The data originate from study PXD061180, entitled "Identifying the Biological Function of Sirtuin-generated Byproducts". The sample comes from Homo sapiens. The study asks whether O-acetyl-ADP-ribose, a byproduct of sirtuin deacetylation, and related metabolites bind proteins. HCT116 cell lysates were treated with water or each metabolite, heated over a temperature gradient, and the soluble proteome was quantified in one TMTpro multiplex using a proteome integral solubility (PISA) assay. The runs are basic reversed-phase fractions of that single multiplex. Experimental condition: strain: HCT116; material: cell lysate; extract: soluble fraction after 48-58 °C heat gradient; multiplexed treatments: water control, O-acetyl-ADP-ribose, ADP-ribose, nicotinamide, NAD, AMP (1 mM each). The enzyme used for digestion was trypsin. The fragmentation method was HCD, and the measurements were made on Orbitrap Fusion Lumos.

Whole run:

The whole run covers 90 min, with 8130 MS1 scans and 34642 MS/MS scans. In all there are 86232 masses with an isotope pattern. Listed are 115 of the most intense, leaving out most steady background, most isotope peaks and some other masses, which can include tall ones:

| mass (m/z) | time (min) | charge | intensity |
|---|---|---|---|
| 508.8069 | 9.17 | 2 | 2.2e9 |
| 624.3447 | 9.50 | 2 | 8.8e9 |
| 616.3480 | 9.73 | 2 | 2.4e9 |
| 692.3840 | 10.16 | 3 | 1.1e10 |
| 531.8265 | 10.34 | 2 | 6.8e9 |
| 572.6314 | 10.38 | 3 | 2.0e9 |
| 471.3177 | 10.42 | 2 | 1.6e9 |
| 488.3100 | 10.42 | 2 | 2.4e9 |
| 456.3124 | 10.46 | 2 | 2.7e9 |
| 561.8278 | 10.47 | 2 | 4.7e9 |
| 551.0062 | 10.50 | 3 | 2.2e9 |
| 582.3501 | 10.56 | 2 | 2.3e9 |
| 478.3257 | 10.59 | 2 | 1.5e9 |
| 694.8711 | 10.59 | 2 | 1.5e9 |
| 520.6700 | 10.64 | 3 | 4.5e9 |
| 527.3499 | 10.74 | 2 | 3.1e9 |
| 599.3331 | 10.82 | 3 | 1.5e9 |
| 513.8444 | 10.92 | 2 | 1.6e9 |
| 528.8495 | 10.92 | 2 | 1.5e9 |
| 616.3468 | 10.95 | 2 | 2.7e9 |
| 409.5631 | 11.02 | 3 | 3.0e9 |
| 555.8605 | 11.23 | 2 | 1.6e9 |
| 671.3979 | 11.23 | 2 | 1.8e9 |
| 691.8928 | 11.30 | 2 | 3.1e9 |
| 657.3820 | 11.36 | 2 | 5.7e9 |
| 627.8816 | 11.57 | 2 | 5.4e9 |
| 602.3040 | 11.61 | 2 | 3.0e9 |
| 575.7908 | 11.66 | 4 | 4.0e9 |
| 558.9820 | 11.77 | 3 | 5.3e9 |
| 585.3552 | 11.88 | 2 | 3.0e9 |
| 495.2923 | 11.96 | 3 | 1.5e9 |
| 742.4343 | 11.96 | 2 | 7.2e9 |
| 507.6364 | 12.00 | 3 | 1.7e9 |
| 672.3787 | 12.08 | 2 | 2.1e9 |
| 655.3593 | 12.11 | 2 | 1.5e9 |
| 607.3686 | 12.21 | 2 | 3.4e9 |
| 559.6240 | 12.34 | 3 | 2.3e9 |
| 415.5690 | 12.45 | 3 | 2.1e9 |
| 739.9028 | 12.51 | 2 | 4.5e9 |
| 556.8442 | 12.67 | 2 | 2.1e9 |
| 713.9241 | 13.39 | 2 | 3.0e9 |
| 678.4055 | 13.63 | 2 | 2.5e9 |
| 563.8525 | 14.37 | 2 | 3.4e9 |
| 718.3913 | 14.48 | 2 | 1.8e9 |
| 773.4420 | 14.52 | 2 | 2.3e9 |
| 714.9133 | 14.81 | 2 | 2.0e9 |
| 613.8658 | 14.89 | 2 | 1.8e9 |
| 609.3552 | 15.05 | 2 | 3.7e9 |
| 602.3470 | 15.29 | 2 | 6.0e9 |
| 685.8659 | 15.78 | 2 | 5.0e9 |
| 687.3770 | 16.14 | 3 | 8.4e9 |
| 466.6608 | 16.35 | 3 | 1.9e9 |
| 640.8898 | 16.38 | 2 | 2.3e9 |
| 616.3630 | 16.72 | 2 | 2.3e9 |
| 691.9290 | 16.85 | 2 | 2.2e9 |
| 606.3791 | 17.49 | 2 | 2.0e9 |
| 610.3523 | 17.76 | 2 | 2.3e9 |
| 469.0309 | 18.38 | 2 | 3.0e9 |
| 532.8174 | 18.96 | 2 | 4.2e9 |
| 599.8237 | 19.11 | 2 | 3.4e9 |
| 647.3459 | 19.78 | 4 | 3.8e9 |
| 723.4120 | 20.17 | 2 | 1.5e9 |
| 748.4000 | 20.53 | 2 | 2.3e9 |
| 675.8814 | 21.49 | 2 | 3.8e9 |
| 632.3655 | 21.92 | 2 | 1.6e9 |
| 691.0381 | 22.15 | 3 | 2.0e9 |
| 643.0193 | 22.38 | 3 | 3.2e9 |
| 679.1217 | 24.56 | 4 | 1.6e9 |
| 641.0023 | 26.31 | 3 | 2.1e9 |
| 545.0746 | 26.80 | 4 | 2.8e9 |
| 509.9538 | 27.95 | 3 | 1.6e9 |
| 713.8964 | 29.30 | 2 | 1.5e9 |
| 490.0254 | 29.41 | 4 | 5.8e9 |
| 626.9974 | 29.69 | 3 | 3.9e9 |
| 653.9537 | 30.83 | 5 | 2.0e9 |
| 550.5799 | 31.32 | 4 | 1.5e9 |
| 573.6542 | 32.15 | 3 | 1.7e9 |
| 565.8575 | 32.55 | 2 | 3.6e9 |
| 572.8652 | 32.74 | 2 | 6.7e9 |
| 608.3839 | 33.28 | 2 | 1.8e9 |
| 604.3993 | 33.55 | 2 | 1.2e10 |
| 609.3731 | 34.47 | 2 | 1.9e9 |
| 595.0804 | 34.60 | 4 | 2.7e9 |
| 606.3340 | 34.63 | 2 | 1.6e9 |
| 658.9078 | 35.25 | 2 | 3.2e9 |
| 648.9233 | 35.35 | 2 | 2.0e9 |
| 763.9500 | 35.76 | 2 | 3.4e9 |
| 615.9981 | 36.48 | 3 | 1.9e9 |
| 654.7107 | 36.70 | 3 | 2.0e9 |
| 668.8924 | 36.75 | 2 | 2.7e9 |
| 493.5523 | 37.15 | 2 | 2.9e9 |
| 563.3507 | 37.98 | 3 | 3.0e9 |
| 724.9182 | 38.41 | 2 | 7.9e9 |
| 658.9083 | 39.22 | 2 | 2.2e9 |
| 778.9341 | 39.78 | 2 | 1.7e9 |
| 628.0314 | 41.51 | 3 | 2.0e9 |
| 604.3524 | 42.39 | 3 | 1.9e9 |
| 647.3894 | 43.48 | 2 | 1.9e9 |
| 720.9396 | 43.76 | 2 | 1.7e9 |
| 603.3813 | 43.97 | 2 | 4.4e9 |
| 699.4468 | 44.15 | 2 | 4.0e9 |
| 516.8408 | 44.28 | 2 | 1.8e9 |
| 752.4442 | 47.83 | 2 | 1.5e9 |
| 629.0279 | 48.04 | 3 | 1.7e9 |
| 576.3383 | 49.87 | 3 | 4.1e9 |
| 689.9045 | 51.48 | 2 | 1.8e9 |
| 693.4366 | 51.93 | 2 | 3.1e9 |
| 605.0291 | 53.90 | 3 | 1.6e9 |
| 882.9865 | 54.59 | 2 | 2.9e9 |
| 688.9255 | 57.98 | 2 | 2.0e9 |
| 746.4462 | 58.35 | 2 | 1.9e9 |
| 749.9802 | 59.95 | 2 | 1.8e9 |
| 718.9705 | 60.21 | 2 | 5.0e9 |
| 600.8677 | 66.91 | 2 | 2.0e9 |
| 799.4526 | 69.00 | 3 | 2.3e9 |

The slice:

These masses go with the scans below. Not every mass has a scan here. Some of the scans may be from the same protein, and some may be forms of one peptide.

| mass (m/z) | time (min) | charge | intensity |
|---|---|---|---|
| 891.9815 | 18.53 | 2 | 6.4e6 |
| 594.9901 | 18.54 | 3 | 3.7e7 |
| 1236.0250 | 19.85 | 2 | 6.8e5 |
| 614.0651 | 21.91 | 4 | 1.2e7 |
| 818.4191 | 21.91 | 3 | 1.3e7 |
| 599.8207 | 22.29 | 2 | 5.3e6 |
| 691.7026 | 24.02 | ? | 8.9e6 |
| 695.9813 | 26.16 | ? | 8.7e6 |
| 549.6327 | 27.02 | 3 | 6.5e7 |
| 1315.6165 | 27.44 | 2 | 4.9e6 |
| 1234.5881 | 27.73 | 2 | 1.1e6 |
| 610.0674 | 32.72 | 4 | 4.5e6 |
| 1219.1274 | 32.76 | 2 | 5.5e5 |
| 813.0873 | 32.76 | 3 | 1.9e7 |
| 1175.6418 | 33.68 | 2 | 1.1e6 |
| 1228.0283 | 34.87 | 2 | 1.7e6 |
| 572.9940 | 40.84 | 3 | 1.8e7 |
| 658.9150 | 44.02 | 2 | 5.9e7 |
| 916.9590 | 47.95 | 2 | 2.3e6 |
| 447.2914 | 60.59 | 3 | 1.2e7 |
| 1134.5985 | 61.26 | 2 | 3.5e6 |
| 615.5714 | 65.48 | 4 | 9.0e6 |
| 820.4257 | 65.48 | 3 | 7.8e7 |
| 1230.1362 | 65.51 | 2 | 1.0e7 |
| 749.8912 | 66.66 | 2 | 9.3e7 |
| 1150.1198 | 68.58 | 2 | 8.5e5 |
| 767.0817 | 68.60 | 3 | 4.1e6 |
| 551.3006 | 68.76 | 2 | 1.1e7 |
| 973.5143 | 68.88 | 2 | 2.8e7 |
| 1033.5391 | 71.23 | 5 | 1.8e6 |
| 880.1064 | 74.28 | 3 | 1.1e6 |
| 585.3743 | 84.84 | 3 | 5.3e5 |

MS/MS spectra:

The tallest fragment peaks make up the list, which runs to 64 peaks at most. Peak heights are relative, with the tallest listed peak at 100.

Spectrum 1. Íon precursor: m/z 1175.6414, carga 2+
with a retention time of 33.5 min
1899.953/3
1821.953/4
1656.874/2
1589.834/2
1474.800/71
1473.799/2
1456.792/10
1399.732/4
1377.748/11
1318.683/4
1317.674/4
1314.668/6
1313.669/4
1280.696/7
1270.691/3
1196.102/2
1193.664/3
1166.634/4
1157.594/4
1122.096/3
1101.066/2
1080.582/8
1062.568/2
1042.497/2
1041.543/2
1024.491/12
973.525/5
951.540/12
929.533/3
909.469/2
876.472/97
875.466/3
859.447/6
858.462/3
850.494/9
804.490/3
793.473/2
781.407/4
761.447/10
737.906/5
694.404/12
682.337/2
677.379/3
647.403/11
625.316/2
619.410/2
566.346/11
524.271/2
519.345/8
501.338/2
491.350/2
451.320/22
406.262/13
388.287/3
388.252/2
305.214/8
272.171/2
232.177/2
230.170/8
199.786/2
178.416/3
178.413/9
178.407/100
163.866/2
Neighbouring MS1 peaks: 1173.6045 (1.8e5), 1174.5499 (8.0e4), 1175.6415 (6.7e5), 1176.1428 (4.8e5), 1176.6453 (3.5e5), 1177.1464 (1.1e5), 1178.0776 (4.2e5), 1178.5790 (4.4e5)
Assignment: [+304.2071]-TLQNDPPSLETGVQDK[+304.2071] (prob. 99%)
Source protein: Serine/threonine-protein kinase OSR1 (OXSR1, O95747)
Fragment assignments: 876.472 = b5 | 1474.800 = y11 | 451.320 = y1 | 406.262 = b1 | 694.404 = y3 | 951.540 = y6 | 1377.748 = y10 | 647.403 = b3 | 566.346 = y2 | 761.447 = b4 | 1456.792 = y11-H2O | 850.494 = y5 | 519.345 = b2 | 1080.582 = y7 | 305.214 = intact tag | 1280.696 = y9 | 859.447 = b5-NH3 | 737.906 = y11 2+ | 973.525 = b6 | 1166.634 = prec-H2O 2+ | 1399.732 = b10 | 1270.691 = b9 | 1193.664 = y8 | 858.462 = b5-H2O | 1899.953 = b15 | 677.379 = y3-NH3 | 1062.568 = y7-H2O | 501.338 = b2-H2O | 793.473 = y4 | 1589.834 = y12 | 619.410 = a3 | 625.316 = int(PPSLET) | 491.350 = a2 | 1656.874 = b13 | 524.271 = int(PPSLE)

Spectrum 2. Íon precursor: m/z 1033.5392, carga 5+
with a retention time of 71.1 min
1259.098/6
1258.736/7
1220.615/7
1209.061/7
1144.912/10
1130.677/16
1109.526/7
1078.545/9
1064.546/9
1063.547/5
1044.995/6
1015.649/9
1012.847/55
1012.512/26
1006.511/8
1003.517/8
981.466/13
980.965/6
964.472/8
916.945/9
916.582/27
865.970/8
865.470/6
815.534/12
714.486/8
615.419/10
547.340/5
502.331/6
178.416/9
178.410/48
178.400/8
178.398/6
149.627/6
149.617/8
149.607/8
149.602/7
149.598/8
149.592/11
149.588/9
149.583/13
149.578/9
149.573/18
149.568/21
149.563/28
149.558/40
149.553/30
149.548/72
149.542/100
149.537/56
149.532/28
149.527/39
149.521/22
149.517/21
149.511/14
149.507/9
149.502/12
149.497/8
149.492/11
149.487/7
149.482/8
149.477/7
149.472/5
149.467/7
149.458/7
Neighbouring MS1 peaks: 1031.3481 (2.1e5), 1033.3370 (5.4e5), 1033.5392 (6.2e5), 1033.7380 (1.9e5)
Assignment: [+304.2071]-LEQC[+57.0215]EVPEREEQEQQAEVSK[+304.2071]PTPTPEGTSQDVTTVTLLLR via the M+3 peak (prob. 90%)
Source protein: Smoothelin (SMTN, P53814)
Fragment assignments: 1012.847 = b20 3+ M+1 | 916.582 = y8 | 1012.512 = b20 3+ | 1130.677 = y10 | 981.466 = b13 2+ M+1 | 815.534 = y7 | 615.419 = y5 | 1015.649 = y9 | 1078.545 = b22 3+ | 1064.546 = b6 M+1 | 865.970 = y16 2+ M+1 | 714.486 = y6 | 964.472 = b5 | 1258.736 = y11 | 1209.061 = b17 2+ | 980.965 = b13 2+ | 865.470 = y16 2+ | 1044.995 = b14 2+ | 547.340 = b2 | 1063.547 = b6

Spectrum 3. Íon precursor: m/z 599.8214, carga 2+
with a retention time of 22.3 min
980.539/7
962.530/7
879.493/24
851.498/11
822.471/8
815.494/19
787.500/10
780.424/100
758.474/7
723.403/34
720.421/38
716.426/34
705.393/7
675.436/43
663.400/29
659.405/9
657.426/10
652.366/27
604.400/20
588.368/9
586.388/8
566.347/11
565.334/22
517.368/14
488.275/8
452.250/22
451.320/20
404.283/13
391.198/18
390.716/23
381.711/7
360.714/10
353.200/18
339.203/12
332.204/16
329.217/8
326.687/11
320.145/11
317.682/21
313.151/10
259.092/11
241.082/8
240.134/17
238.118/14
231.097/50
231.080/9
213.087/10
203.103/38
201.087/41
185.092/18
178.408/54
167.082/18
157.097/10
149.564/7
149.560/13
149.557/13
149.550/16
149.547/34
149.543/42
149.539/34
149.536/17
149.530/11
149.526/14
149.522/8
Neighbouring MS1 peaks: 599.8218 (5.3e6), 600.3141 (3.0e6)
Assignment: [+304.2071]-M[+15.9949]LSAGVTEA (prob. 99%)
Source protein: Rap1 GTPase-GDP dissociation stimulator 1 (RAP1GDS1, P52306)
Fragment assignments: 780.424 = b5 | 201.087 = y2-H2O | 716.426 = b5-CH4SO | 723.403 = b4 | 652.366 = b3 | 879.493 = b6 | 452.250 = b1 | 565.334 = b2 | 815.494 = b6-CH4SO | 851.498 = a6 | 320.145 = y3 | 588.368 = b3-CH4SO | 659.405 = b4-CH4SO | 962.530 = b7-H2O | 980.539 = b7 | 705.393 = b4-H2O

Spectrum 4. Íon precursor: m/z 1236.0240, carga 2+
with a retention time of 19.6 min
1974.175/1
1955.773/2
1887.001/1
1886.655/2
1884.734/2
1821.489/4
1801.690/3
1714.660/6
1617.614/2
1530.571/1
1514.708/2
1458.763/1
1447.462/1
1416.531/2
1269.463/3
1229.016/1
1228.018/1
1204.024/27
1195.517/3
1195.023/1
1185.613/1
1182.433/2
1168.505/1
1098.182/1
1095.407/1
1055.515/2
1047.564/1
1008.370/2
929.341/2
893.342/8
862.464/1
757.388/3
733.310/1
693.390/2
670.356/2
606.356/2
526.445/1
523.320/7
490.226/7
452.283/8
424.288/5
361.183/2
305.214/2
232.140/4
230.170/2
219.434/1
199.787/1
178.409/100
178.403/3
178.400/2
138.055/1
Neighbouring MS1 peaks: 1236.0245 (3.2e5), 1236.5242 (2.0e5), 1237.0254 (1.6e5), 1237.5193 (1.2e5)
Assignment: [+304.2071]-FAM[+15.9949]SPSNFSSSDC[+57.0215]QDEEGR (prob. 99%)
Source protein: DNA polymerase subunit gamma-2 (POLG2, Q9UHN1)
Fragment assignments: 1204.024 = prec-CH4SO 2+ | 452.283 = b1 | 893.342 = y7 | 490.226 = y4 | 523.320 = b2 | 1714.660 = y15 | 424.288 = a1 | 232.140 = y2 | 1801.690 = y16 | 1269.463 = y11 | 757.388 = b4 | 606.356 = b3-CH4SO | 1416.531 = y12 | 1182.433 = y10 | 670.356 = b3 | 693.390 = b4-CH4SO | 1955.773 = y18-CH4SO | 1884.734 = y17-CH4SO | 305.214 = intact tag | 1514.708 = b12-CH4SO | 1008.370 = y8 | 361.183 = y3 | 1617.614 = y14 | 1055.515 = b7 | 1095.407 = y9 | 1530.571 = y13 | 733.310 = y6

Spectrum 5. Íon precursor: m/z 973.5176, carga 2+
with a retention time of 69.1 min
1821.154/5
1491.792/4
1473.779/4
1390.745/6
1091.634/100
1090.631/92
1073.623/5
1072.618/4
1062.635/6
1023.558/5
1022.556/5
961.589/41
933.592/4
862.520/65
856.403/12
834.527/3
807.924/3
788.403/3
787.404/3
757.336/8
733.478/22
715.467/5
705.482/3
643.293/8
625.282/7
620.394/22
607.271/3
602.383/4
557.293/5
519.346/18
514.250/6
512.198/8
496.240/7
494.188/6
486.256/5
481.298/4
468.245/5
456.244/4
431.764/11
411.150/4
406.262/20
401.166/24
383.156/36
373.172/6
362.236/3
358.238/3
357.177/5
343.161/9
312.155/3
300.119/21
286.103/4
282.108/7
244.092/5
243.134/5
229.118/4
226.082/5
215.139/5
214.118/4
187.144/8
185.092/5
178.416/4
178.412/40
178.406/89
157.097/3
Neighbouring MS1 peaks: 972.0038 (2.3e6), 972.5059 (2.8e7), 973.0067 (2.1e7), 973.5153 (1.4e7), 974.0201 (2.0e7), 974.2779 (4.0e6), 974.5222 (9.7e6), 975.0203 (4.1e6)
Assignment: unknown

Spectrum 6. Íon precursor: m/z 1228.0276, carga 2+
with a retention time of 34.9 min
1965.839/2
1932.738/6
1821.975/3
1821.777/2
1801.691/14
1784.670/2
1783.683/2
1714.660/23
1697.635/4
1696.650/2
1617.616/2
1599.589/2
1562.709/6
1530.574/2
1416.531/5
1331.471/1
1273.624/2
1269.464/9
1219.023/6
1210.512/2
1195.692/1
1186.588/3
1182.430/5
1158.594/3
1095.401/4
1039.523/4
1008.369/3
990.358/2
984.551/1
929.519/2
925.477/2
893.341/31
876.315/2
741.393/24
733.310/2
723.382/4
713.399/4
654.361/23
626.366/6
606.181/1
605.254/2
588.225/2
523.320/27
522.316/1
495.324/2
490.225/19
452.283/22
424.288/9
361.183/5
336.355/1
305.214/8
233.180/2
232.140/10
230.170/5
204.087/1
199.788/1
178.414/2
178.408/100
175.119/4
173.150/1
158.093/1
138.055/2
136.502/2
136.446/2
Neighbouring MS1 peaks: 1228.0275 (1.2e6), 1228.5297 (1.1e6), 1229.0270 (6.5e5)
Relative to scan 4, the neutral mass is about 15.99 Da lighter. Recurring here: that scan's y9, y10, y11, y12, y13, y14, y15 and y16. Shifted by that mass: that scan's b3 to 654.361, b4 to 741.393, b7 to 1039.523.
Assignment: [+304.2071]-FAMSPSNFSSSDC[+57.0215]QDEEGR (prob. 99%)
Source protein: DNA polymerase subunit gamma-2 (POLG2, Q9UHN1)
Fragment assignments: 893.341 = y7 | 523.320 = b2 | 741.393 = b4 | 654.361 = b3 | 1714.660 = y15 | 452.283 = b1 | 490.225 = y4 | 1801.691 = y16 | 232.140 = y2 | 424.288 = a1 | 1269.464 = y11 | 305.214 = intact tag | 1932.738 = y17 | 1562.709 = b12 | 626.366 = a3 | 1219.023 = prec-H2O 2+ | 361.183 = y3 | 1416.531 = y12 | 1182.430 = y10 | 1095.401 = y9 | 723.382 = b4-H2O | 1039.523 = b7 | 1697.635 = y15-NH3 | 175.119 = y1 | 713.399 = a4 | 1158.594 = a8 | 1186.588 = b8 | 1008.369 = y8 | 1617.616 = y14 | 876.315 = y7-NH3 | 605.254 = y5 | 1784.670 = y16-NH3 | 495.324 = a2 | 1273.624 = b9 | 588.225 = y5-NH3 | 1530.574 = y13 | 925.477 = b6 | 1965.839 = b15 | 1783.683 = y16-H2O | 733.310 = y6 | 1696.650 = y15-H2O | 990.358 = y8-H2O | 1599.589 = y14-H2O | 158.093 = y1-NH3

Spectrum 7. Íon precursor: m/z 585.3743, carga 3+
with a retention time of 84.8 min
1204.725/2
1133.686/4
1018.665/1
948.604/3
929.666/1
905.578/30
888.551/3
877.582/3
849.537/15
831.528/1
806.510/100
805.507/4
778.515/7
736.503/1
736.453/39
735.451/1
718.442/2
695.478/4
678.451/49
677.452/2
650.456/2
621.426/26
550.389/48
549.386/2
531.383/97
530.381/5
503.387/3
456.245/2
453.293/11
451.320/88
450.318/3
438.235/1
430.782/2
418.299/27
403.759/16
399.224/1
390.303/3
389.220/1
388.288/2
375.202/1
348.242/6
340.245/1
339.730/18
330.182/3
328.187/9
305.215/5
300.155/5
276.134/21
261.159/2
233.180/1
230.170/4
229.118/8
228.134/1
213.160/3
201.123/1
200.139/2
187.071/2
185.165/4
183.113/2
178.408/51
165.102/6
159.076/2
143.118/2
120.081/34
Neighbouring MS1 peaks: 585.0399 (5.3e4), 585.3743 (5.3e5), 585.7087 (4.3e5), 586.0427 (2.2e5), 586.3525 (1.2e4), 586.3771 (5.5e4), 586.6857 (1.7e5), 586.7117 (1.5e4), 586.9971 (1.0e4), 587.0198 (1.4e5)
Assignment: [+304.2071]-LIFQVLDAVK[+304.2071] (prob. 99%)
Source protein: Calcium/calmodulin-dependent protein kinase type 1 (CAMK1, Q14012)
Fragment assignments: 806.510 = b4 | 531.383 = b2 | 451.320 = y1 | 678.451 = b3 | 550.389 = y2 | 736.453 = y4 | 120.081 = imm(F) | 905.578 = b5 | 418.299 = b1 | 621.426 = y3 | 276.134 = int(FQ) | 849.537 = y5 | 328.187 = int(VLD) | 229.118 = int(LD) | 778.515 = a4 | 300.155 = int(LDA) | 305.215 = intact tag | 185.165 = int(VL-CO) | 1133.686 = b7 | 888.551 = b5-NH3 | 390.303 = a1 | 948.604 = y6 | 213.160 = int(VL) | 877.582 = a5 | 503.387 = a2 | 650.456 = a3 | 718.442 = y4-H2O | 187.071 = int(DA) | 159.076 = int(DA-CO) | 261.159 = int(IF) | 1204.725 = b8 | 200.139 = int(QV-CO) | 456.245 = int(QVLD) | 399.224 = int(VLDA) | 1018.665 = b6 | 389.220 = int(IFQ) | 831.528 = y5-H2O | 228.134 = int(QV) | 201.123 = int(LD-CO) | 375.202 = int(FQV)

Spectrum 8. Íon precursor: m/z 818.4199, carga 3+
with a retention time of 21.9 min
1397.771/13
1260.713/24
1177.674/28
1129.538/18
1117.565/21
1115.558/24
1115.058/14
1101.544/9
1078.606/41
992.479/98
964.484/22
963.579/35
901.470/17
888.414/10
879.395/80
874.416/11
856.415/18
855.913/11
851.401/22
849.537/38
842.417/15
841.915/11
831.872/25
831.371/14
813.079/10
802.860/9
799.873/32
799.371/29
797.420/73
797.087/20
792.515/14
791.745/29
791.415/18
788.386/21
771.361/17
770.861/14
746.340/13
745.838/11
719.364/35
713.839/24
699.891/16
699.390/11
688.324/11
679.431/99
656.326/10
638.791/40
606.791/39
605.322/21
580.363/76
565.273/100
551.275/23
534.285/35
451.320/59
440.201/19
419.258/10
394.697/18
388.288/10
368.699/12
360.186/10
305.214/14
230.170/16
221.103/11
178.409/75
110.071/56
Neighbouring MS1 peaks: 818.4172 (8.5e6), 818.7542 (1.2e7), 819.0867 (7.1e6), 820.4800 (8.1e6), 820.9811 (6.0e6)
Assignment: [+304.2071]-NDANC[+57.0215]IHM[+15.9949]VDNGIVEK[+304.2071] (prob. 99%)
Source protein: Rap1 GTPase-GDP dissociation stimulator 1 (RAP1GDS1, P52306)
Fragment assignments: 565.273 = b7 2+ | 679.431 = y3 | 992.479 = b6 | 879.395 = b5 | 580.363 = y2 | 451.320 = y1 | 110.071 = imm(H) | 1078.606 = y7 | 638.791 = b8 2+ | 849.537 = y5 | 534.285 = b2 | 719.364 = b4 | 963.579 = y6 | 1177.674 = y8 | 831.872 = b12 2+ M+1 | 1260.713 = y9-CH4SO | 851.401 = a5 | 964.484 = a6 | 605.322 = b3 | 797.087 = prec-CH4SO 3+ | 1129.538 = b7 | 305.214 = intact tag | 792.515 = y4 | 831.371 = b12 2+ | 1397.771 = y10-CH4SO | 746.340 = b10 2+ M+1 | 688.324 = b9 2+ | 745.838 = b10 2+ | 419.258 = b1 | 802.860 = b11 2+ | 1101.544 = a7

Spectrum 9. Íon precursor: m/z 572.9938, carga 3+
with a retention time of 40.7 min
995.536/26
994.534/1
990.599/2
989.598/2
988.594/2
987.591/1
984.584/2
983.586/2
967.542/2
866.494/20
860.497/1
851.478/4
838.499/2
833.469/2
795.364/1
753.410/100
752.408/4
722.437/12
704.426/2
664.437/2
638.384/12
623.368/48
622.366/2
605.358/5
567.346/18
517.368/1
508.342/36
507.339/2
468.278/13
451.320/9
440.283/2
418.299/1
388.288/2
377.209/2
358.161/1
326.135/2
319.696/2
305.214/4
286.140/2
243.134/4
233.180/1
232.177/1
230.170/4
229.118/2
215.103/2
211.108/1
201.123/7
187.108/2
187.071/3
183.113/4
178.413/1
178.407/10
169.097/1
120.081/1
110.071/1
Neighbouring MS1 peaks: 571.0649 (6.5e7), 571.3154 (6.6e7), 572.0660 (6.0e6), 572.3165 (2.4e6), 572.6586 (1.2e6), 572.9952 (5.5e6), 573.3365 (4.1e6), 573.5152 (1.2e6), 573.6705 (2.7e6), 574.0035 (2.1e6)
Assignment: [+304.2071]-YVADIEVDGK[+304.2071] (prob. 99%)
Source protein: Transforming protein RhoA (RHOA, P61586) (or a close relative)
Fragment assignments: 753.410 = b4 | 623.368 = y3 | 508.342 = y2 | 995.536 = b6 | 866.494 = b5 | 567.346 = b2 | 468.278 = b1 | 722.437 = y4 | 638.384 = b3 | 451.320 = y1 | 201.123 = int(DI-CO) | 605.358 = y3-H2O | 851.478 = y5 | 305.214 = intact tag | 243.134 = int(IE) | 187.071 = int(AD) | 704.426 = y4-H2O | 833.469 = y5-H2O | 838.499 = a5 | 967.542 = a6 | 215.103 = int(VD) | 286.140 = int(VAD) | 440.283 = a1 | 187.108 = int(VD-CO) | 229.118 = int(DI) | 358.161 = int(DIE)

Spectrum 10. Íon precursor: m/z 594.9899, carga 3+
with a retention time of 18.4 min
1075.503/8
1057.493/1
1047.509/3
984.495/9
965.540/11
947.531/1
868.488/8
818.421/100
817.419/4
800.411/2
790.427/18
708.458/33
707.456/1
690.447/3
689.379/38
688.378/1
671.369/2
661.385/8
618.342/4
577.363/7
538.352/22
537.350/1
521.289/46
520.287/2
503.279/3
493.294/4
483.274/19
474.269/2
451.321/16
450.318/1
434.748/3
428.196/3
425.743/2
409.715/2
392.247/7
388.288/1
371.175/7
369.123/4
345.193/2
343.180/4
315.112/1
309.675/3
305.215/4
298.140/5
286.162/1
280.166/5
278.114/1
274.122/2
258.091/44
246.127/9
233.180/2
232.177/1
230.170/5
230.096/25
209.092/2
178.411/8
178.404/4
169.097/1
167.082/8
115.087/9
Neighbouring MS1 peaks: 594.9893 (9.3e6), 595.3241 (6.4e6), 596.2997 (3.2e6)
Assignment: [+304.2071]-SEPAEPC[+57.0215]IGSK[+304.2071] (prob. 99%)
Source protein: Nuclear receptor-binding factor 2 (NRBF2, Q96F24)
Fragment assignments: 818.421 = b5 | 521.289 = b2 | 258.091 = int(PC[+57.0215]) | 689.379 = b4 | 708.458 = y4 | 230.096 = int(PC[+57.0215]-CO) | 538.352 = y2 | 483.274 = y6 2+ | 790.427 = a5 | 451.321 = y1 | 965.540 = y6 | 246.127 = int(C[+57.0215]I-CO) | 661.385 = a4 | 1075.503 = b7 | 868.488 = y5 | 392.247 = b1 | 371.175 = int(PC[+57.0215]I) | 577.363 = y3-H2O | 298.140 = int(EPA) | 305.215 = intact tag | 493.294 = a2 | 618.342 = b3 | 434.748 = y5 2+ | 1047.509 = a7 | 503.279 = b2-H2O | 690.447 = y4-H2O | 428.196 = int(PC[+57.0215]IG) | 800.411 = b5-H2O | 274.122 = int(C[+57.0215]I) | 671.369 = b4-H2O | 474.269 = y6-H2O 2+ | 425.743 = y5-H2O 2+ | 1057.493 = b7-H2O | 947.531 = y6-H2O | 169.097 = int(PA)

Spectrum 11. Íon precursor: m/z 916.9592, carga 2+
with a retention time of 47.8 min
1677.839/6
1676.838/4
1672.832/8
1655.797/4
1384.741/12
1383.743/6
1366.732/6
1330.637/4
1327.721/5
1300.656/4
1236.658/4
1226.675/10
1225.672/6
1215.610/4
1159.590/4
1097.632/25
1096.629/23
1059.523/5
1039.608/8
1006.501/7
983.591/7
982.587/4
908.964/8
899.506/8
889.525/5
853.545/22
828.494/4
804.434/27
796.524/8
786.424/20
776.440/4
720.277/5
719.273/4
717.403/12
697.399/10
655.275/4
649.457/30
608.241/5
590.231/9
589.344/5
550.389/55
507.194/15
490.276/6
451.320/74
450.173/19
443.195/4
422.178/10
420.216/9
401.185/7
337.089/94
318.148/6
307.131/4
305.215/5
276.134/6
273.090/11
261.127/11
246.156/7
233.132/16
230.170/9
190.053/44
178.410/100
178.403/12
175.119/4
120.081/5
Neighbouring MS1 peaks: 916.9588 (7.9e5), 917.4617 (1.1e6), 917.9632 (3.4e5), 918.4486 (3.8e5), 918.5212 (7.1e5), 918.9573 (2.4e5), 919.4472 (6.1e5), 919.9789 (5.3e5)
Assignment: [+42.0106]-M[+15.9949]M[+15.9949]LGTEGGEGFVVK[+304.2071] (prob. 99%)
Source protein: Heterogeneous nuclear ribonucleoprotein H (HNRNPH1, P31943)
Fragment assignments: 337.089 = b2 | 451.320 = y1 | 550.389 = y2 | 190.053 = b1 | 649.457 = y3 | 1097.632 = y8 M+1 | 1096.629 = y8 | 853.545 = y5 | 450.173 = b3 | 233.132 = int(M[+15.9949]L-CO) | 507.194 = b4 | 273.090 = b2-CH4SO | 261.127 = int(M[+15.9949]L) | 422.178 = a3 | 590.231 = b5-H2O | 1039.608 = y7 | 796.524 = y4 | 1225.672 = y9 | 1383.743 = y11 | 318.148 = int(M[+15.9949]LG) | 120.081 = imm(F) | 608.241 = b5 | 305.215 = intact tag | 719.273 = b6-H2O | 443.195 = b4-CH4SO | 982.587 = y6

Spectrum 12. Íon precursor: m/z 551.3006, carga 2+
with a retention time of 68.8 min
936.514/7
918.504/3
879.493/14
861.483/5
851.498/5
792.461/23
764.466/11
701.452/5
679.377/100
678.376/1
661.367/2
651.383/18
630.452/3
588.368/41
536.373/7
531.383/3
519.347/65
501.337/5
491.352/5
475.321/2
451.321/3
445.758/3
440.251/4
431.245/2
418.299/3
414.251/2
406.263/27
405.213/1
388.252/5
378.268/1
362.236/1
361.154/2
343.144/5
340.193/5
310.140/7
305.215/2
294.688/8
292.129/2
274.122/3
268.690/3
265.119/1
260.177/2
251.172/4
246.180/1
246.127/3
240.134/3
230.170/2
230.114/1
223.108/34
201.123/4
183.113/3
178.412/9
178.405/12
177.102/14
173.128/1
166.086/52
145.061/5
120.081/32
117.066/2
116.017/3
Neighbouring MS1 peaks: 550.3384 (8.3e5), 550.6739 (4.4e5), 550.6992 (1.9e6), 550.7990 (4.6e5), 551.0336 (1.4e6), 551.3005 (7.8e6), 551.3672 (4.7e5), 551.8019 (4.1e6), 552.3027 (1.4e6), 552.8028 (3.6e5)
Assignment: [+304.2071]-TLC[+57.0215]LSGF (prob. 99%)
Source protein: Cathepsin D (CTSD, P07339)
Fragment assignments: 679.377 = b3 | 519.347 = b2 | 166.086 = y1 | 223.108 = y2 | 120.081 = imm(F) | 406.263 = b1 | 792.461 = b4 | 651.383 = a3 | 879.493 = b5 | 764.466 = a4 | 310.140 = y3 | 936.514 = b6 | 343.144 = int(C[+57.0215]LS-H2O) | 145.061 = int(SG) | 861.483 = b5-H2O | 851.498 = a5 | 491.352 = a2 | 501.337 = b2-H2O | 201.123 = int(LS) | 918.504 = b6-H2O | 246.127 = int(LC[+57.0215]-CO) | 274.122 = int(LC[+57.0215]) | 183.113 = int(LS-H2O) | 361.154 = int(C[+57.0215]LS) | 117.066 = int(SG-CO) | 305.215 = intact tag | 292.129 = y3-H2O | 661.367 = b3-H2O | 378.268 = a1 | 173.128 = int(LS-CO) | 405.213 = y4-H2O

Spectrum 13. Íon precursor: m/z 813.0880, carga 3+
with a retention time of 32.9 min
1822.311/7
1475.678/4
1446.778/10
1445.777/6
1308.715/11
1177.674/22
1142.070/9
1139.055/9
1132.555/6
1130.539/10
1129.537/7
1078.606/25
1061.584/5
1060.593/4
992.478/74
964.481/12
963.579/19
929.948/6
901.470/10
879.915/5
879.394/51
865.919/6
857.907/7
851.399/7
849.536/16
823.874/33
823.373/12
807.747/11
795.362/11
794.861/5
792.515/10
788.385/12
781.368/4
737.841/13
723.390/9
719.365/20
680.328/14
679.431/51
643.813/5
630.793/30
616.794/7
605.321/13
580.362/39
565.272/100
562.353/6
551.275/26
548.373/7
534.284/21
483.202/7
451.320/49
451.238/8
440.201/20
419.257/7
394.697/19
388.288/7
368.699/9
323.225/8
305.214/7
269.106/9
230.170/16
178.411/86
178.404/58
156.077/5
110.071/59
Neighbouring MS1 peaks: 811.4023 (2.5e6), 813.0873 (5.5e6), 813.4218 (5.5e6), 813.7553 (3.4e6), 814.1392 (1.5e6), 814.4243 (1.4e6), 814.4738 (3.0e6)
Against scan 8, the neutral mass is about 16.00 Da lighter. Shared peaks include scan 8's y1, y2, y3, y4, y5, y6, y7 and y8. Shifted by that mass, divided by the ion's charge: that scan's b8 2+ to 630.793, b9 2+ to 680.328, b10 2+ to 737.841, b11 2+ to 794.861, b12 2+ to 823.373.
Assignment: [+304.2071]-NDANC[+57.0215]IHMVDNGIVEK[+304.2071] (prob. 99%)
Source protein: Rap1 GTPase-GDP dissociation stimulator 1 (RAP1GDS1, P52306)
Fragment assignments: 565.272 = b7 2+ | 992.478 = b6 | 110.071 = imm(H) | 879.394 = b5 | 679.431 = y3 | 451.320 = y1 | 580.362 = y2 | 630.793 = b8 2+ | 1078.606 = y7 | 1177.674 = y8 | 534.284 = b2 | 719.365 = b4 | 963.579 = y6 | 849.536 = y5 | 680.328 = b9 2+ | 737.841 = b10 2+ | 605.321 = b3 | 964.481 = a6 | 823.373 = b12 2+ | 1308.715 = y9 | 792.515 = y4 | 269.106 = int(HM) | 723.390 = y10 2+ | 305.214 = intact tag | 419.257 = b1 | 1129.537 = b7 | 483.202 = int(HMVD) | 851.399 = a5 | 562.353 = y2-H2O | 1445.777 = y10 | 794.861 = b11 2+ | 879.915 = b13 2+ | 1061.584 = y7-NH3 | 1060.593 = y7-H2O

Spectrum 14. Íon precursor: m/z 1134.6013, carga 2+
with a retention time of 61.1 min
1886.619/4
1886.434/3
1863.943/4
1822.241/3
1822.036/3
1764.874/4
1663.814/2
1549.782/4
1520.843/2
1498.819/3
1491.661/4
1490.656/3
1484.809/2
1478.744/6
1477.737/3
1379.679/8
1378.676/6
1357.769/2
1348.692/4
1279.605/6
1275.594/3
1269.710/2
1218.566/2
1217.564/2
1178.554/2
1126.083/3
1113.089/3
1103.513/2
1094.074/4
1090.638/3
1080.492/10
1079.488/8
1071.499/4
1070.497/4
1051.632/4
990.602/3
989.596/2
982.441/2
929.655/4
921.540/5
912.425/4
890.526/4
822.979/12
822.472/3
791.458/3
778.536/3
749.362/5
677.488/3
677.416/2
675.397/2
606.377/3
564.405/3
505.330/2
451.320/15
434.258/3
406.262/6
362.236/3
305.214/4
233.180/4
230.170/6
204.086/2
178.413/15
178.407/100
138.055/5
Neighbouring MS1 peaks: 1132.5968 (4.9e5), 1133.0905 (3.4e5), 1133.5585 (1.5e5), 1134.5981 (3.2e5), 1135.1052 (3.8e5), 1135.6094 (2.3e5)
Assignment: [+304.2071]-EEADYSAFGTDTLIK[+304.2071] (prob. 99%)
Source protein: Partitioning defective 6 homolog beta (PARD6B, Q9BYG5)
Fragment assignments: 451.320 = y1 | 406.262 = a1 | 749.362 = b4 | 1051.632 = y7 | 305.214 = intact tag | 1491.661 = b11 M+1 | 1071.499 = b7 M+1 | 1070.497 = b7 | 912.425 = b5 | 1126.083 = prec-NH3 2+ | 564.405 = y2 | 1490.656 = b11 | 434.258 = b1 | 778.536 = y4 | 677.488 = y3 | 1218.566 = b8 M+1 | 1217.564 = b8

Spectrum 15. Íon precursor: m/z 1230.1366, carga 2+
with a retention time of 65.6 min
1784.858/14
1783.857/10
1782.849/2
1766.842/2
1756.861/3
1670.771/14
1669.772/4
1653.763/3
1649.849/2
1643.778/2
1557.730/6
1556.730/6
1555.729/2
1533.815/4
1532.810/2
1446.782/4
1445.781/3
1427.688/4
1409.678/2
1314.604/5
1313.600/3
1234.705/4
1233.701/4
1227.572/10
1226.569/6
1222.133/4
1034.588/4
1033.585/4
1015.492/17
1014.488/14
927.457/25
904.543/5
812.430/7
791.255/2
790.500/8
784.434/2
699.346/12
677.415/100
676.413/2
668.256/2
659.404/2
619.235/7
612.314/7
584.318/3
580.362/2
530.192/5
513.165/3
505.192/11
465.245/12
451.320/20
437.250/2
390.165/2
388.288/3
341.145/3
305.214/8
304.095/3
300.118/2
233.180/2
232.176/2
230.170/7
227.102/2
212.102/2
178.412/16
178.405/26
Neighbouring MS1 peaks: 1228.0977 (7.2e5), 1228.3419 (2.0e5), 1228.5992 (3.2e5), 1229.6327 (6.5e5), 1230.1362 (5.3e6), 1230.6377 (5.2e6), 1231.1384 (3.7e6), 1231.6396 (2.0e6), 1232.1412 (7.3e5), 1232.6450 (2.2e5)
Assignment: [+304.2071]-C[+57.0215]FSIDSPDSLENIPEK[+304.2071] (prob. 99%)
Source protein: Transforming protein RhoA (RHOA, P61586) (or a close relative)
Fragment assignments: 677.415 = y3 | 927.457 = b5 | 451.320 = y1 | 1015.492 = b6 M+1 | 1014.488 = b6 | 465.245 = b1 | 699.346 = b3 | 790.500 = y4 | 305.214 = intact tag | 812.430 = b4 | 612.314 = b2 | 1226.569 = b8 | 904.543 = y5 | 1669.772 = b12 | 1234.705 = y8 M+1 | 1034.588 = y6 M+1 | 1446.782 = y10 M+1 | 1033.585 = y6 | 1233.701 = y8 | 1533.815 = y11 M+1 | 1445.781 = y10 | 584.318 = a2 | 1313.600 = b9 | 659.404 = y3-H2O | 784.434 = a4 | 300.118 = int(DSP) | 227.102 = int(PE) | 1782.849 = b13 | 1555.729 = b11 | 1532.810 = y11 | 580.362 = y2 | 437.250 = a1

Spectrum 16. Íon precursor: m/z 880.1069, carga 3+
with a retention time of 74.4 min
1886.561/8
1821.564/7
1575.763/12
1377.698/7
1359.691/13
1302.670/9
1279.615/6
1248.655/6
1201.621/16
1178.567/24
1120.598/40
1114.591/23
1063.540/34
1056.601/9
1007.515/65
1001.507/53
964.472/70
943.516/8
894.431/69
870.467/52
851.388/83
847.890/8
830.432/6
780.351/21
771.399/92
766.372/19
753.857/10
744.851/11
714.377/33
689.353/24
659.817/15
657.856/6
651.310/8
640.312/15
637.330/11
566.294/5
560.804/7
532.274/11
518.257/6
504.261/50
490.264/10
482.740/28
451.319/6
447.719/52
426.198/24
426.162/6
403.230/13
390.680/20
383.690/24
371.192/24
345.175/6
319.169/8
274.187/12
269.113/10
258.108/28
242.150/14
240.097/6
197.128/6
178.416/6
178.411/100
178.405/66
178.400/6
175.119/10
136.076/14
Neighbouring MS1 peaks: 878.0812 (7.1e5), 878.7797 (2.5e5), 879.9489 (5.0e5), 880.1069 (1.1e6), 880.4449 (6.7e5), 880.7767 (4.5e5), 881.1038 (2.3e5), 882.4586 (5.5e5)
Assignment: [+304.2071]-EGC[+57.0215]EAIVDTGTSLMVGPVDEVR (prob. 99%)
Source protein: Cathepsin D (CTSD, P07339)
Fragment assignments: 771.399 = y7 | 851.388 = b5 | 964.472 = b6 | 1001.507 = y9 | 870.467 = y8 | 1063.540 = b7 | 714.377 = y6 | 1178.567 = b8 | 1114.591 = y10 | 780.351 = b4 | 1201.621 = y11 | 403.230 = y3 | 1359.691 = y13 | 274.187 = y2 | 1575.763 = y15 | 175.119 = y1 | 1302.670 = y12 | 651.310 = b3 | 1279.615 = b9 | 197.128 = int(PV) | 518.257 = y4

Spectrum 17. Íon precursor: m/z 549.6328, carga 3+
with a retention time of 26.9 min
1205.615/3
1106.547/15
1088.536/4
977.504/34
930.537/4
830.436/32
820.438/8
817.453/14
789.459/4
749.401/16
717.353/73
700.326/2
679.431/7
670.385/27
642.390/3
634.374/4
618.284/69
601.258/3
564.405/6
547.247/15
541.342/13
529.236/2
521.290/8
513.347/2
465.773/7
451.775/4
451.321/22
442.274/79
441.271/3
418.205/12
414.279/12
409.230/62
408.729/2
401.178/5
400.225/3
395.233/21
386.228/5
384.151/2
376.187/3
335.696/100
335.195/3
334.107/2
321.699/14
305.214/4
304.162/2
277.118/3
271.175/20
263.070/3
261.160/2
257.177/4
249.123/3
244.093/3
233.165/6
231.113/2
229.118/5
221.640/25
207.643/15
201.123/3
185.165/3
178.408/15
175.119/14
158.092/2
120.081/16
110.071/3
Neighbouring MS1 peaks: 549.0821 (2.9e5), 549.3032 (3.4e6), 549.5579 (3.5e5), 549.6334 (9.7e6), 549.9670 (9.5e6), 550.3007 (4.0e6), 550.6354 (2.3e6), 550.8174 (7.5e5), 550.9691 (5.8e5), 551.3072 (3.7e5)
Assignment: [+304.2071]-HVEFLVAENER (prob. 99%)
Source protein: Nuclear receptor-binding factor 2 (NRBF2, Q96F24)
Fragment assignments: 335.696 = b3 2+ | 442.274 = b1 | 717.353 = y6 | 618.284 = y5 | 409.230 = b4 2+ | 977.504 = y8 | 830.436 = y7 | 670.385 = b3 | 221.640 = b1 2+ | 271.175 = b2 2+ | 120.081 = imm(F) | 547.247 = y4 | 1106.547 = y9 | 175.119 = y1 | 817.453 = b4 | 541.342 = b2 | 418.205 = y3 | 414.279 = a1 | 465.773 = b5 2+ | 233.165 = int(FL-CO) | 401.178 = y3-NH3 | 229.118 = int(VE) | 305.214 = intact tag | 789.459 = a4 | 930.537 = b5 | 1088.536 = y9-H2O | 249.123 = int(EF-CO) | 110.071 = imm(H) | 400.225 = b4-H2O 2+ | 601.258 = y5-NH3 | 376.187 = int(VEF) | 277.118 = int(EF) | 201.123 = int(VE-CO) | 1205.615 = y10 | 244.093 = int(EN) | 642.390 = a3 | 513.347 = a2 | 700.326 = y6-NH3 | 261.160 = int(FL) | 529.236 = y4-H2O | 158.092 = y1-NH3 | 304.162 = y2

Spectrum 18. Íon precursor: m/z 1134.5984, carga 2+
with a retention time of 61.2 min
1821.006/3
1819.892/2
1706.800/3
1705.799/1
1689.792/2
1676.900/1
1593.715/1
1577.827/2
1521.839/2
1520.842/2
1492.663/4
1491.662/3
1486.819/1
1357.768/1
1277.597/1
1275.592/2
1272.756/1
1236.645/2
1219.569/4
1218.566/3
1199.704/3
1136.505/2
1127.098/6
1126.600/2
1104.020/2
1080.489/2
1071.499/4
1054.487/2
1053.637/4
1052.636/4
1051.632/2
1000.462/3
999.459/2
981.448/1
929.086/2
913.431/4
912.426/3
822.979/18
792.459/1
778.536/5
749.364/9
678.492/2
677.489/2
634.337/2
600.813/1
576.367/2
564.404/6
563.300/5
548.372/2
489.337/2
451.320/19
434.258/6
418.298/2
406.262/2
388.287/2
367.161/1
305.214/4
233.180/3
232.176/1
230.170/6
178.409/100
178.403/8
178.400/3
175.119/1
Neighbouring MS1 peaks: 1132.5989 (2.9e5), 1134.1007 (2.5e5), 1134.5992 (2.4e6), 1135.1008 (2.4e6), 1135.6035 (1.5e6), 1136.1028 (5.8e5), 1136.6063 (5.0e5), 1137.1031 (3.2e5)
The same precursor as scan 14 and at about the same time. The peaks in common include that scan's b1, b4, b5, y1, y2, y3, y4 and y7.
Assignment: [+304.2071]-EEADYSAFGTDTLIK[+304.2071] (prob. 99%)
Source protein: Partitioning defective 6 homolog beta (PARD6B, Q9BYG5)
Fragment assignments: 451.320 = y1 | 749.364 = b4 | 564.404 = y2 | 434.258 = b1 | 563.300 = b2 | 778.536 = y4 | 305.214 = intact tag | 912.426 = b5 | 999.459 = b6 | 406.262 = a1 | 634.337 = b3 | 1051.632 = y7 | 677.489 = y3 | 981.448 = b6-H2O

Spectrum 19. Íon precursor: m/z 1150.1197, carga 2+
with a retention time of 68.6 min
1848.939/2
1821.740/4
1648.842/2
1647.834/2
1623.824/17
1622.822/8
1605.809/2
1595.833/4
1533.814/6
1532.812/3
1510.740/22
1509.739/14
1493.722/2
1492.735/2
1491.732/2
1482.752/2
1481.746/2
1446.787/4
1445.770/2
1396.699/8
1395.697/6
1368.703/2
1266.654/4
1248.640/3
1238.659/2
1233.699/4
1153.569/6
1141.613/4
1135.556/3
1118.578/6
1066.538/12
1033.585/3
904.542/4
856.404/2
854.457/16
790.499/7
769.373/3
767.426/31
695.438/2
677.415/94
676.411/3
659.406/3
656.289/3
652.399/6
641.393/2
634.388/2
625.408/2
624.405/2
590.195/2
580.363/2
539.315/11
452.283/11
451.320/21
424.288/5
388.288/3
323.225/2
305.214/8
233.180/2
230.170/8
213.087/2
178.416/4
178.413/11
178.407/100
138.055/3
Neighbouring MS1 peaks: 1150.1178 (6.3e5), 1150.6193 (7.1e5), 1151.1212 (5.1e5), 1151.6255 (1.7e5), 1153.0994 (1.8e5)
Compared with scan 15, this peptide measures about 160.03 Da lighter. Recurring here: that scan's y2, y3, y4, y5, y6, y8, y10 and y11. Shifted by that mass: that scan's b2 to 452.283 (b1 here), b3 to 539.315 (b2 here), b4 to 652.399 (b3 here), b5 to 767.426 (b4 here), b6 to 854.457 (b5 here).
Assignment: [+304.2071]-FSIDSPDSLENIPEK[+304.2071] (prob. 99%)
Source protein: Transforming protein RhoA (RHOA, P61586) (or a close relative)
Fragment assignments: 677.415 = y3 | 767.426 = b4 | 1510.740 = b11 M+1 | 451.320 = y1 | 854.457 = b5 | 1509.739 = b11 | 1066.538 = b7 | 539.315 = b2 | 452.283 = b1 | 305.214 = intact tag | 1396.699 = b10 M+1 | 1622.822 = b12 | 790.499 = y4 | 1395.697 = b10 | 652.399 = b3 | 1153.569 = b8 | 424.288 = a1 | 904.542 = y5 | 1233.699 = y8 | 1266.654 = b9 | 1141.613 = prec-NH3 2+ | 659.406 = y3-H2O | 1248.640 = b9-H2O | 1532.812 = y11 | 1033.585 = y6 | 1135.556 = b8-H2O | 656.289 = int(PDSLEN) | 1648.842 = y12 M+1 | 1482.752 = a11 M+1 | 634.388 = b3-H2O | 1492.735 = b11-H2O M+1 | 1491.732 = b11-H2O | 1481.746 = a11 | 1238.659 = a9 | 580.363 = y2 | 1605.809 = b12-NH3 | 213.087 = int(PD) | 624.405 = a3 | 1445.770 = y10 | 1647.834 = y12

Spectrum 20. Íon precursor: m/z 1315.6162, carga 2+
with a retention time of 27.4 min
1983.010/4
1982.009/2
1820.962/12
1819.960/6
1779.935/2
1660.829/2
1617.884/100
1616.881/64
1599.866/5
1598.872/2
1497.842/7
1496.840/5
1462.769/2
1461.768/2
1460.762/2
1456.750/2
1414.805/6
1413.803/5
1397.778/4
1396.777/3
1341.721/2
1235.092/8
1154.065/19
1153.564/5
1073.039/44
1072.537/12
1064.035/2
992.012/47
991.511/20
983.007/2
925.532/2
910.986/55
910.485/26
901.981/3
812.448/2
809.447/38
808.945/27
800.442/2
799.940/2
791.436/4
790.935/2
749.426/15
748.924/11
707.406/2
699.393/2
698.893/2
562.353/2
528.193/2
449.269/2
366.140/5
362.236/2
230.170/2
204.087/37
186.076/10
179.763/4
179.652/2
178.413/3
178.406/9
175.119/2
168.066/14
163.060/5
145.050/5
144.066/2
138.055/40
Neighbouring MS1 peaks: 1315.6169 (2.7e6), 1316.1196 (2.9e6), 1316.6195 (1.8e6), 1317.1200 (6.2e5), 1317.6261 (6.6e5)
Assignment: [+304.2071]-GSLSYLN[+1216.4229]VTR (prob. 90%)
Source protein: Cathepsin D (CTSD, P07339)
Fragment assignments: 1617.884 = Y1 M+1 | 1616.881 = Y1 | 910.986 = Y2 2+ M+1 | 138.055 = HexNAc fragment oxonium | 809.447 = Y1 2+ M+1 | 204.087 = HexNAc oxonium | 808.945 = Y1 2+ | 910.485 = Y2 2+ | 991.511 = Y3 2+ | 168.066 = HexNAc-2H2O oxonium | 1072.537 = Y4 2+ | 1820.962 = Y2 M+1 | 186.076 = HexNAc-H2O oxonium | 1819.960 = Y2 | 1414.805 = Y0 M+1 | 1413.803 = Y0 | 1153.564 = Y5 2+ | 366.140 = HexHexNAc oxonium | 1983.010 = Y3 M+1 | 562.353 = b3 | 707.406 = Y0 2+ | 144.066 = HexNAc fragment oxonium | 528.193 = Hex2HexNAc oxonium | 925.532 = b6 | 175.119 = y1 | 449.269 = b2 | 1982.009 = Y3 | 812.448 = b5 | 362.236 = b1

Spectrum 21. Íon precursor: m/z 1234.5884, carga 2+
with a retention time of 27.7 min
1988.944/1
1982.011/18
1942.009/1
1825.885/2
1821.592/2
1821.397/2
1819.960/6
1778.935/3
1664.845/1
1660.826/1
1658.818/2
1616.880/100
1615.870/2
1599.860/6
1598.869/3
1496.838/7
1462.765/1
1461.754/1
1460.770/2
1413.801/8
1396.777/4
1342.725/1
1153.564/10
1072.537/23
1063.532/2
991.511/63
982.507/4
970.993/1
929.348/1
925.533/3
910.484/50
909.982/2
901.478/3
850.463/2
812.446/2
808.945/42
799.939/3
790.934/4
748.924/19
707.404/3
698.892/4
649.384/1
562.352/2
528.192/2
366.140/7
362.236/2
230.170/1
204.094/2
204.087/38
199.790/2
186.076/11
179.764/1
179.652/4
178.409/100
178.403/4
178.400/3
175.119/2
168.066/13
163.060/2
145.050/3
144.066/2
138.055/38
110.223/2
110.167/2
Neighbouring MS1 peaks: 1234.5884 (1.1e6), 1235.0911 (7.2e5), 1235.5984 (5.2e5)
Assignment: [+304.2071]-GSLSYLN[+1054.3700]VTR (prob. 90%)
Source protein: Cathepsin D (CTSD, P07339)
Fragment assignments: 1616.880 = Y1 | 991.511 = Y3 2+ | 910.484 = Y2 2+ | 808.945 = Y1 2+ | 204.087 = HexNAc oxonium | 138.055 = HexNAc fragment oxonium | 1072.537 = Y4 2+ | 1982.011 = Y3 | 168.066 = HexNAc-2H2O oxonium | 186.076 = HexNAc-H2O oxonium | 1153.564 = Y5 2+ | 1413.801 = Y0 | 366.140 = HexHexNAc oxonium | 1819.960 = Y2 | 707.404 = Y0 2+ | 925.533 = b6 | 812.446 = b5 | 175.119 = y1 | 144.066 = HexNAc fragment oxonium | 562.352 = b3 | 528.192 = Hex2HexNAc oxonium | 362.236 = b1 | 649.384 = b4

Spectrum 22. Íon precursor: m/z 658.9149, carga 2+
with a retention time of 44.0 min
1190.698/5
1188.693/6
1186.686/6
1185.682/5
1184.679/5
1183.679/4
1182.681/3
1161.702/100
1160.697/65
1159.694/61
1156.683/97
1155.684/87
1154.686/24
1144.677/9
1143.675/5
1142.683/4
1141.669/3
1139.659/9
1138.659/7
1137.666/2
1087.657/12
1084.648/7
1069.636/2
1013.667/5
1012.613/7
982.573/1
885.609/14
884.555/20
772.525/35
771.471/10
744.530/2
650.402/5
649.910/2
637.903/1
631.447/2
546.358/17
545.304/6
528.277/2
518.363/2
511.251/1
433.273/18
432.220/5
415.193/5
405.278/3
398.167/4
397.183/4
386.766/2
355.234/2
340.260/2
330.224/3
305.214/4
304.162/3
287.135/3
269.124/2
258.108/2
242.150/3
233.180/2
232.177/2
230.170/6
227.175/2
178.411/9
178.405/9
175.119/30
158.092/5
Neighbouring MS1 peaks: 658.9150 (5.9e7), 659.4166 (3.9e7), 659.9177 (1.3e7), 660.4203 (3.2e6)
Assignment: [+304.2071]-QLLLIQER (prob. 99%)
Source protein: Nuclear receptor-binding factor 2 (NRBF2, Q96F24)
Fragment assignments: 772.525 = b4 | 175.119 = y1 | 884.555 = y7 | 433.273 = b1 | 546.358 = b2 | 885.609 = b5 | 771.471 = y6 | 545.304 = y4 | 1013.667 = b6 | 432.220 = y3 | 158.092 = y1-NH3 | 650.402 = prec-NH3 2+ | 415.193 = y3-NH3 | 305.214 = intact tag | 405.278 = a1 | 287.135 = y2-NH3 | 304.162 = y2 | 340.260 = int(LLL) | 518.363 = a2 | 631.447 = a3 | 649.910 = prec-H2O 2+ | 744.530 = a4 | 355.234 = int(LIQ) | 528.277 = y4-NH3

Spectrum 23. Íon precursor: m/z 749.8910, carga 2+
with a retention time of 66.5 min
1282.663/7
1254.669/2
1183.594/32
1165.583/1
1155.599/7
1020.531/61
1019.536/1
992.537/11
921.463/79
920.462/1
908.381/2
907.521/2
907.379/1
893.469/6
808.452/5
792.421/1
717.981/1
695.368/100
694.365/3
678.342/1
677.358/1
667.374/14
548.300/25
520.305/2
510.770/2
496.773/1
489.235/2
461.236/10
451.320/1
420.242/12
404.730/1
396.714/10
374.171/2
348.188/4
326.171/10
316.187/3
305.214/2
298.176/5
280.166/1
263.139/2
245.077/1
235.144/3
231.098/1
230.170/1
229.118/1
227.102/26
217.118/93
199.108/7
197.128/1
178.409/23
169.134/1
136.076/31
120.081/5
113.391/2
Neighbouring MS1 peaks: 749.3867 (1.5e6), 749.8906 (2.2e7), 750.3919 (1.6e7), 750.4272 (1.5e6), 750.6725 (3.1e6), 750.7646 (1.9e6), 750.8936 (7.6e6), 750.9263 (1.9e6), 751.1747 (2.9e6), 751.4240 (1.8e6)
Assignment: [+304.2071]-DQFPEVYVPT (prob. 99%)
Source protein: Transforming protein RhoA (RHOA, P61586) (or a close relative)
Fragment assignments: 695.368 = b3 | 217.118 = y2 | 921.463 = b5 | 1020.531 = b6 | 1183.594 = b7 | 136.076 = imm(Y) | 227.102 = int(PE) | 548.300 = b2 | 667.374 = a3 | 420.242 = b1 | 992.537 = a6 | 326.171 = int(PEV) | 461.236 = y4-H2O | 1282.663 = b8 | 199.108 = y2-H2O | 1155.599 = a7 | 893.469 = a5 | 120.081 = imm(F) | 298.176 = y3-H2O | 235.144 = int(VY-CO) | 316.187 = y3 | 1254.669 = a8 | 489.235 = int(PEVY) | 305.214 = intact tag | 520.305 = a2 | 263.139 = int(VY) | 374.171 = int(FPE) | 677.358 = b3-H2O | 1165.583 = b7-H2O | 792.421 = b4 | 678.342 = b3-NH3 | 229.118 = int(EV) | 197.128 = int(VP) | 169.134 = int(VP-CO)

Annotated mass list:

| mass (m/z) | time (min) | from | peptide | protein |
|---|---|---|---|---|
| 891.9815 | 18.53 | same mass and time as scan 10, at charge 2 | [+304.2071]-SEPAEPC[+57.0215]IGSK[+304.2071] | NRBF2 |
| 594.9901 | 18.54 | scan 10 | [+304.2071]-SEPAEPC[+57.0215]IGSK[+304.2071] | NRBF2 |
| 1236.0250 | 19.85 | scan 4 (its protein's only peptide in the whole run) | [+304.2071]-FAM[+15.9949]SPSNFSSSDC[+57.0215]QDEEGR | POLG2 (rests on one peptide) |
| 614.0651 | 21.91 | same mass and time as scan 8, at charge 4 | [+304.2071]-NDANC[+57.0215]IHM[+15.9949]VDNGIVEK[+304.2071] | RAP1GDS1 |
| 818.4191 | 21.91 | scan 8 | [+304.2071]-NDANC[+57.0215]IHM[+15.9949]VDNGIVEK[+304.2071] | RAP1GDS1 |
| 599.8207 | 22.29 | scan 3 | [+304.2071]-M[+15.9949]LSAGVTEA | RAP1GDS1 |
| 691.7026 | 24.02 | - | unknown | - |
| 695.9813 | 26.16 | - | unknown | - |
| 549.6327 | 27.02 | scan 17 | [+304.2071]-HVEFLVAENER | NRBF2 |
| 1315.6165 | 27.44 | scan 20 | [+304.2071]-GSLSYLN[+1216.4229]VTR | CTSD |
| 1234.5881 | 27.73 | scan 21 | [+304.2071]-GSLSYLN[+1054.3700]VTR | CTSD |
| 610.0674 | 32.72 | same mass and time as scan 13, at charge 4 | [+304.2071]-NDANC[+57.0215]IHMVDNGIVEK[+304.2071] | RAP1GDS1 |
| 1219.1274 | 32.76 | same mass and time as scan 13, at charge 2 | [+304.2071]-NDANC[+57.0215]IHMVDNGIVEK[+304.2071] | RAP1GDS1 |
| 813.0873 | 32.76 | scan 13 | [+304.2071]-NDANC[+57.0215]IHMVDNGIVEK[+304.2071] | RAP1GDS1 |
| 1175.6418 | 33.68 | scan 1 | [+304.2071]-TLQNDPPSLETGVQDK[+304.2071] | OXSR1 |
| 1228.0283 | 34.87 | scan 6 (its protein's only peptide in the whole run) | [+304.2071]-FAMSPSNFSSSDC[+57.0215]QDEEGR | POLG2 (rests on one peptide) |
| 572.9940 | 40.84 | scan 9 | [+304.2071]-YVADIEVDGK[+304.2071] | RHOA (or a close relative) |
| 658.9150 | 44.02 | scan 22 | [+304.2071]-QLLLIQER | NRBF2 |
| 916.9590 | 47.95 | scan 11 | [+42.0106]-M[+15.9949]M[+15.9949]LGTEGGEGFVVK[+304.2071] | HNRNPH1 |
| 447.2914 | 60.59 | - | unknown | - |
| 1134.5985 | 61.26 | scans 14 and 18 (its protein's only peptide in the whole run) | [+304.2071]-EEADYSAFGTDTLIK[+304.2071] | PARD6B (rests on one peptide) |
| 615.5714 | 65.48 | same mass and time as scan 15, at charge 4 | [+304.2071]-C[+57.0215]FSIDSPDSLENIPEK[+304.2071] | RHOA (or a close relative) |
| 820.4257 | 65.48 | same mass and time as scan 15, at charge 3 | [+304.2071]-C[+57.0215]FSIDSPDSLENIPEK[+304.2071] | RHOA (or a close relative) |
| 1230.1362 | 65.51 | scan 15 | [+304.2071]-C[+57.0215]FSIDSPDSLENIPEK[+304.2071] | RHOA (or a close relative) |
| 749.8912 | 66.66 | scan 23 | [+304.2071]-DQFPEVYVPT | RHOA (or a close relative) |
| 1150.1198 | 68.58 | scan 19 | [+304.2071]-FSIDSPDSLENIPEK[+304.2071] | RHOA (or a close relative) |
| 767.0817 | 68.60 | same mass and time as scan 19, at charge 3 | [+304.2071]-FSIDSPDSLENIPEK[+304.2071] | RHOA (or a close relative) |
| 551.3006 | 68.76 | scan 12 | [+304.2071]-TLC[+57.0215]LSGF | CTSD |
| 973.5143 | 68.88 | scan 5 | unknown | - |
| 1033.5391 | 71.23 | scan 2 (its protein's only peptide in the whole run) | [+304.2071]-LEQC[+57.0215]EVPEREEQEQQAEVSK[+304.2071]PTPTPEGTSQDVTTVTLLLR via the M+3 peak | SMTN (rests on one peptide) |
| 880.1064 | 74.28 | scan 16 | [+304.2071]-EGC[+57.0215]EAIVDTGTSLMVGPVDEVR | CTSD |
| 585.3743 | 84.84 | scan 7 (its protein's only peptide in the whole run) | [+304.2071]-LIFQVLDAVK[+304.2071] | CAMK1 (rests on one peptide) |

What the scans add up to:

- Scans 3, 8 and 13: 2 peptides of Rap1 GTPase-GDP dissociation stimulator 1 (RAP1GDS1, P52306). These scans cover residues 346-361 and 398-406 of its 607 residues.
- Scans 9, 15, 19 and 23: 4 peptides of Transforming protein RhoA (RHOA, P61586). These scans cover residues 28-37, 42-51 and 83-98 of its 193 residues. Each could also come from a close relative.
- Scans 10, 17 and 22: 3 peptides of Nuclear receptor-binding factor 2 (NRBF2, Q96F24). These scans cover residues 67-74, 149-159 and 181-191 of its 287 residues.
- Scans 12, 16, 20 and 21: 3 peptides of Cathepsin D (CTSD, P07339). These scans cover residues 257-266, 288-309 and 364-370 of its 412 residues.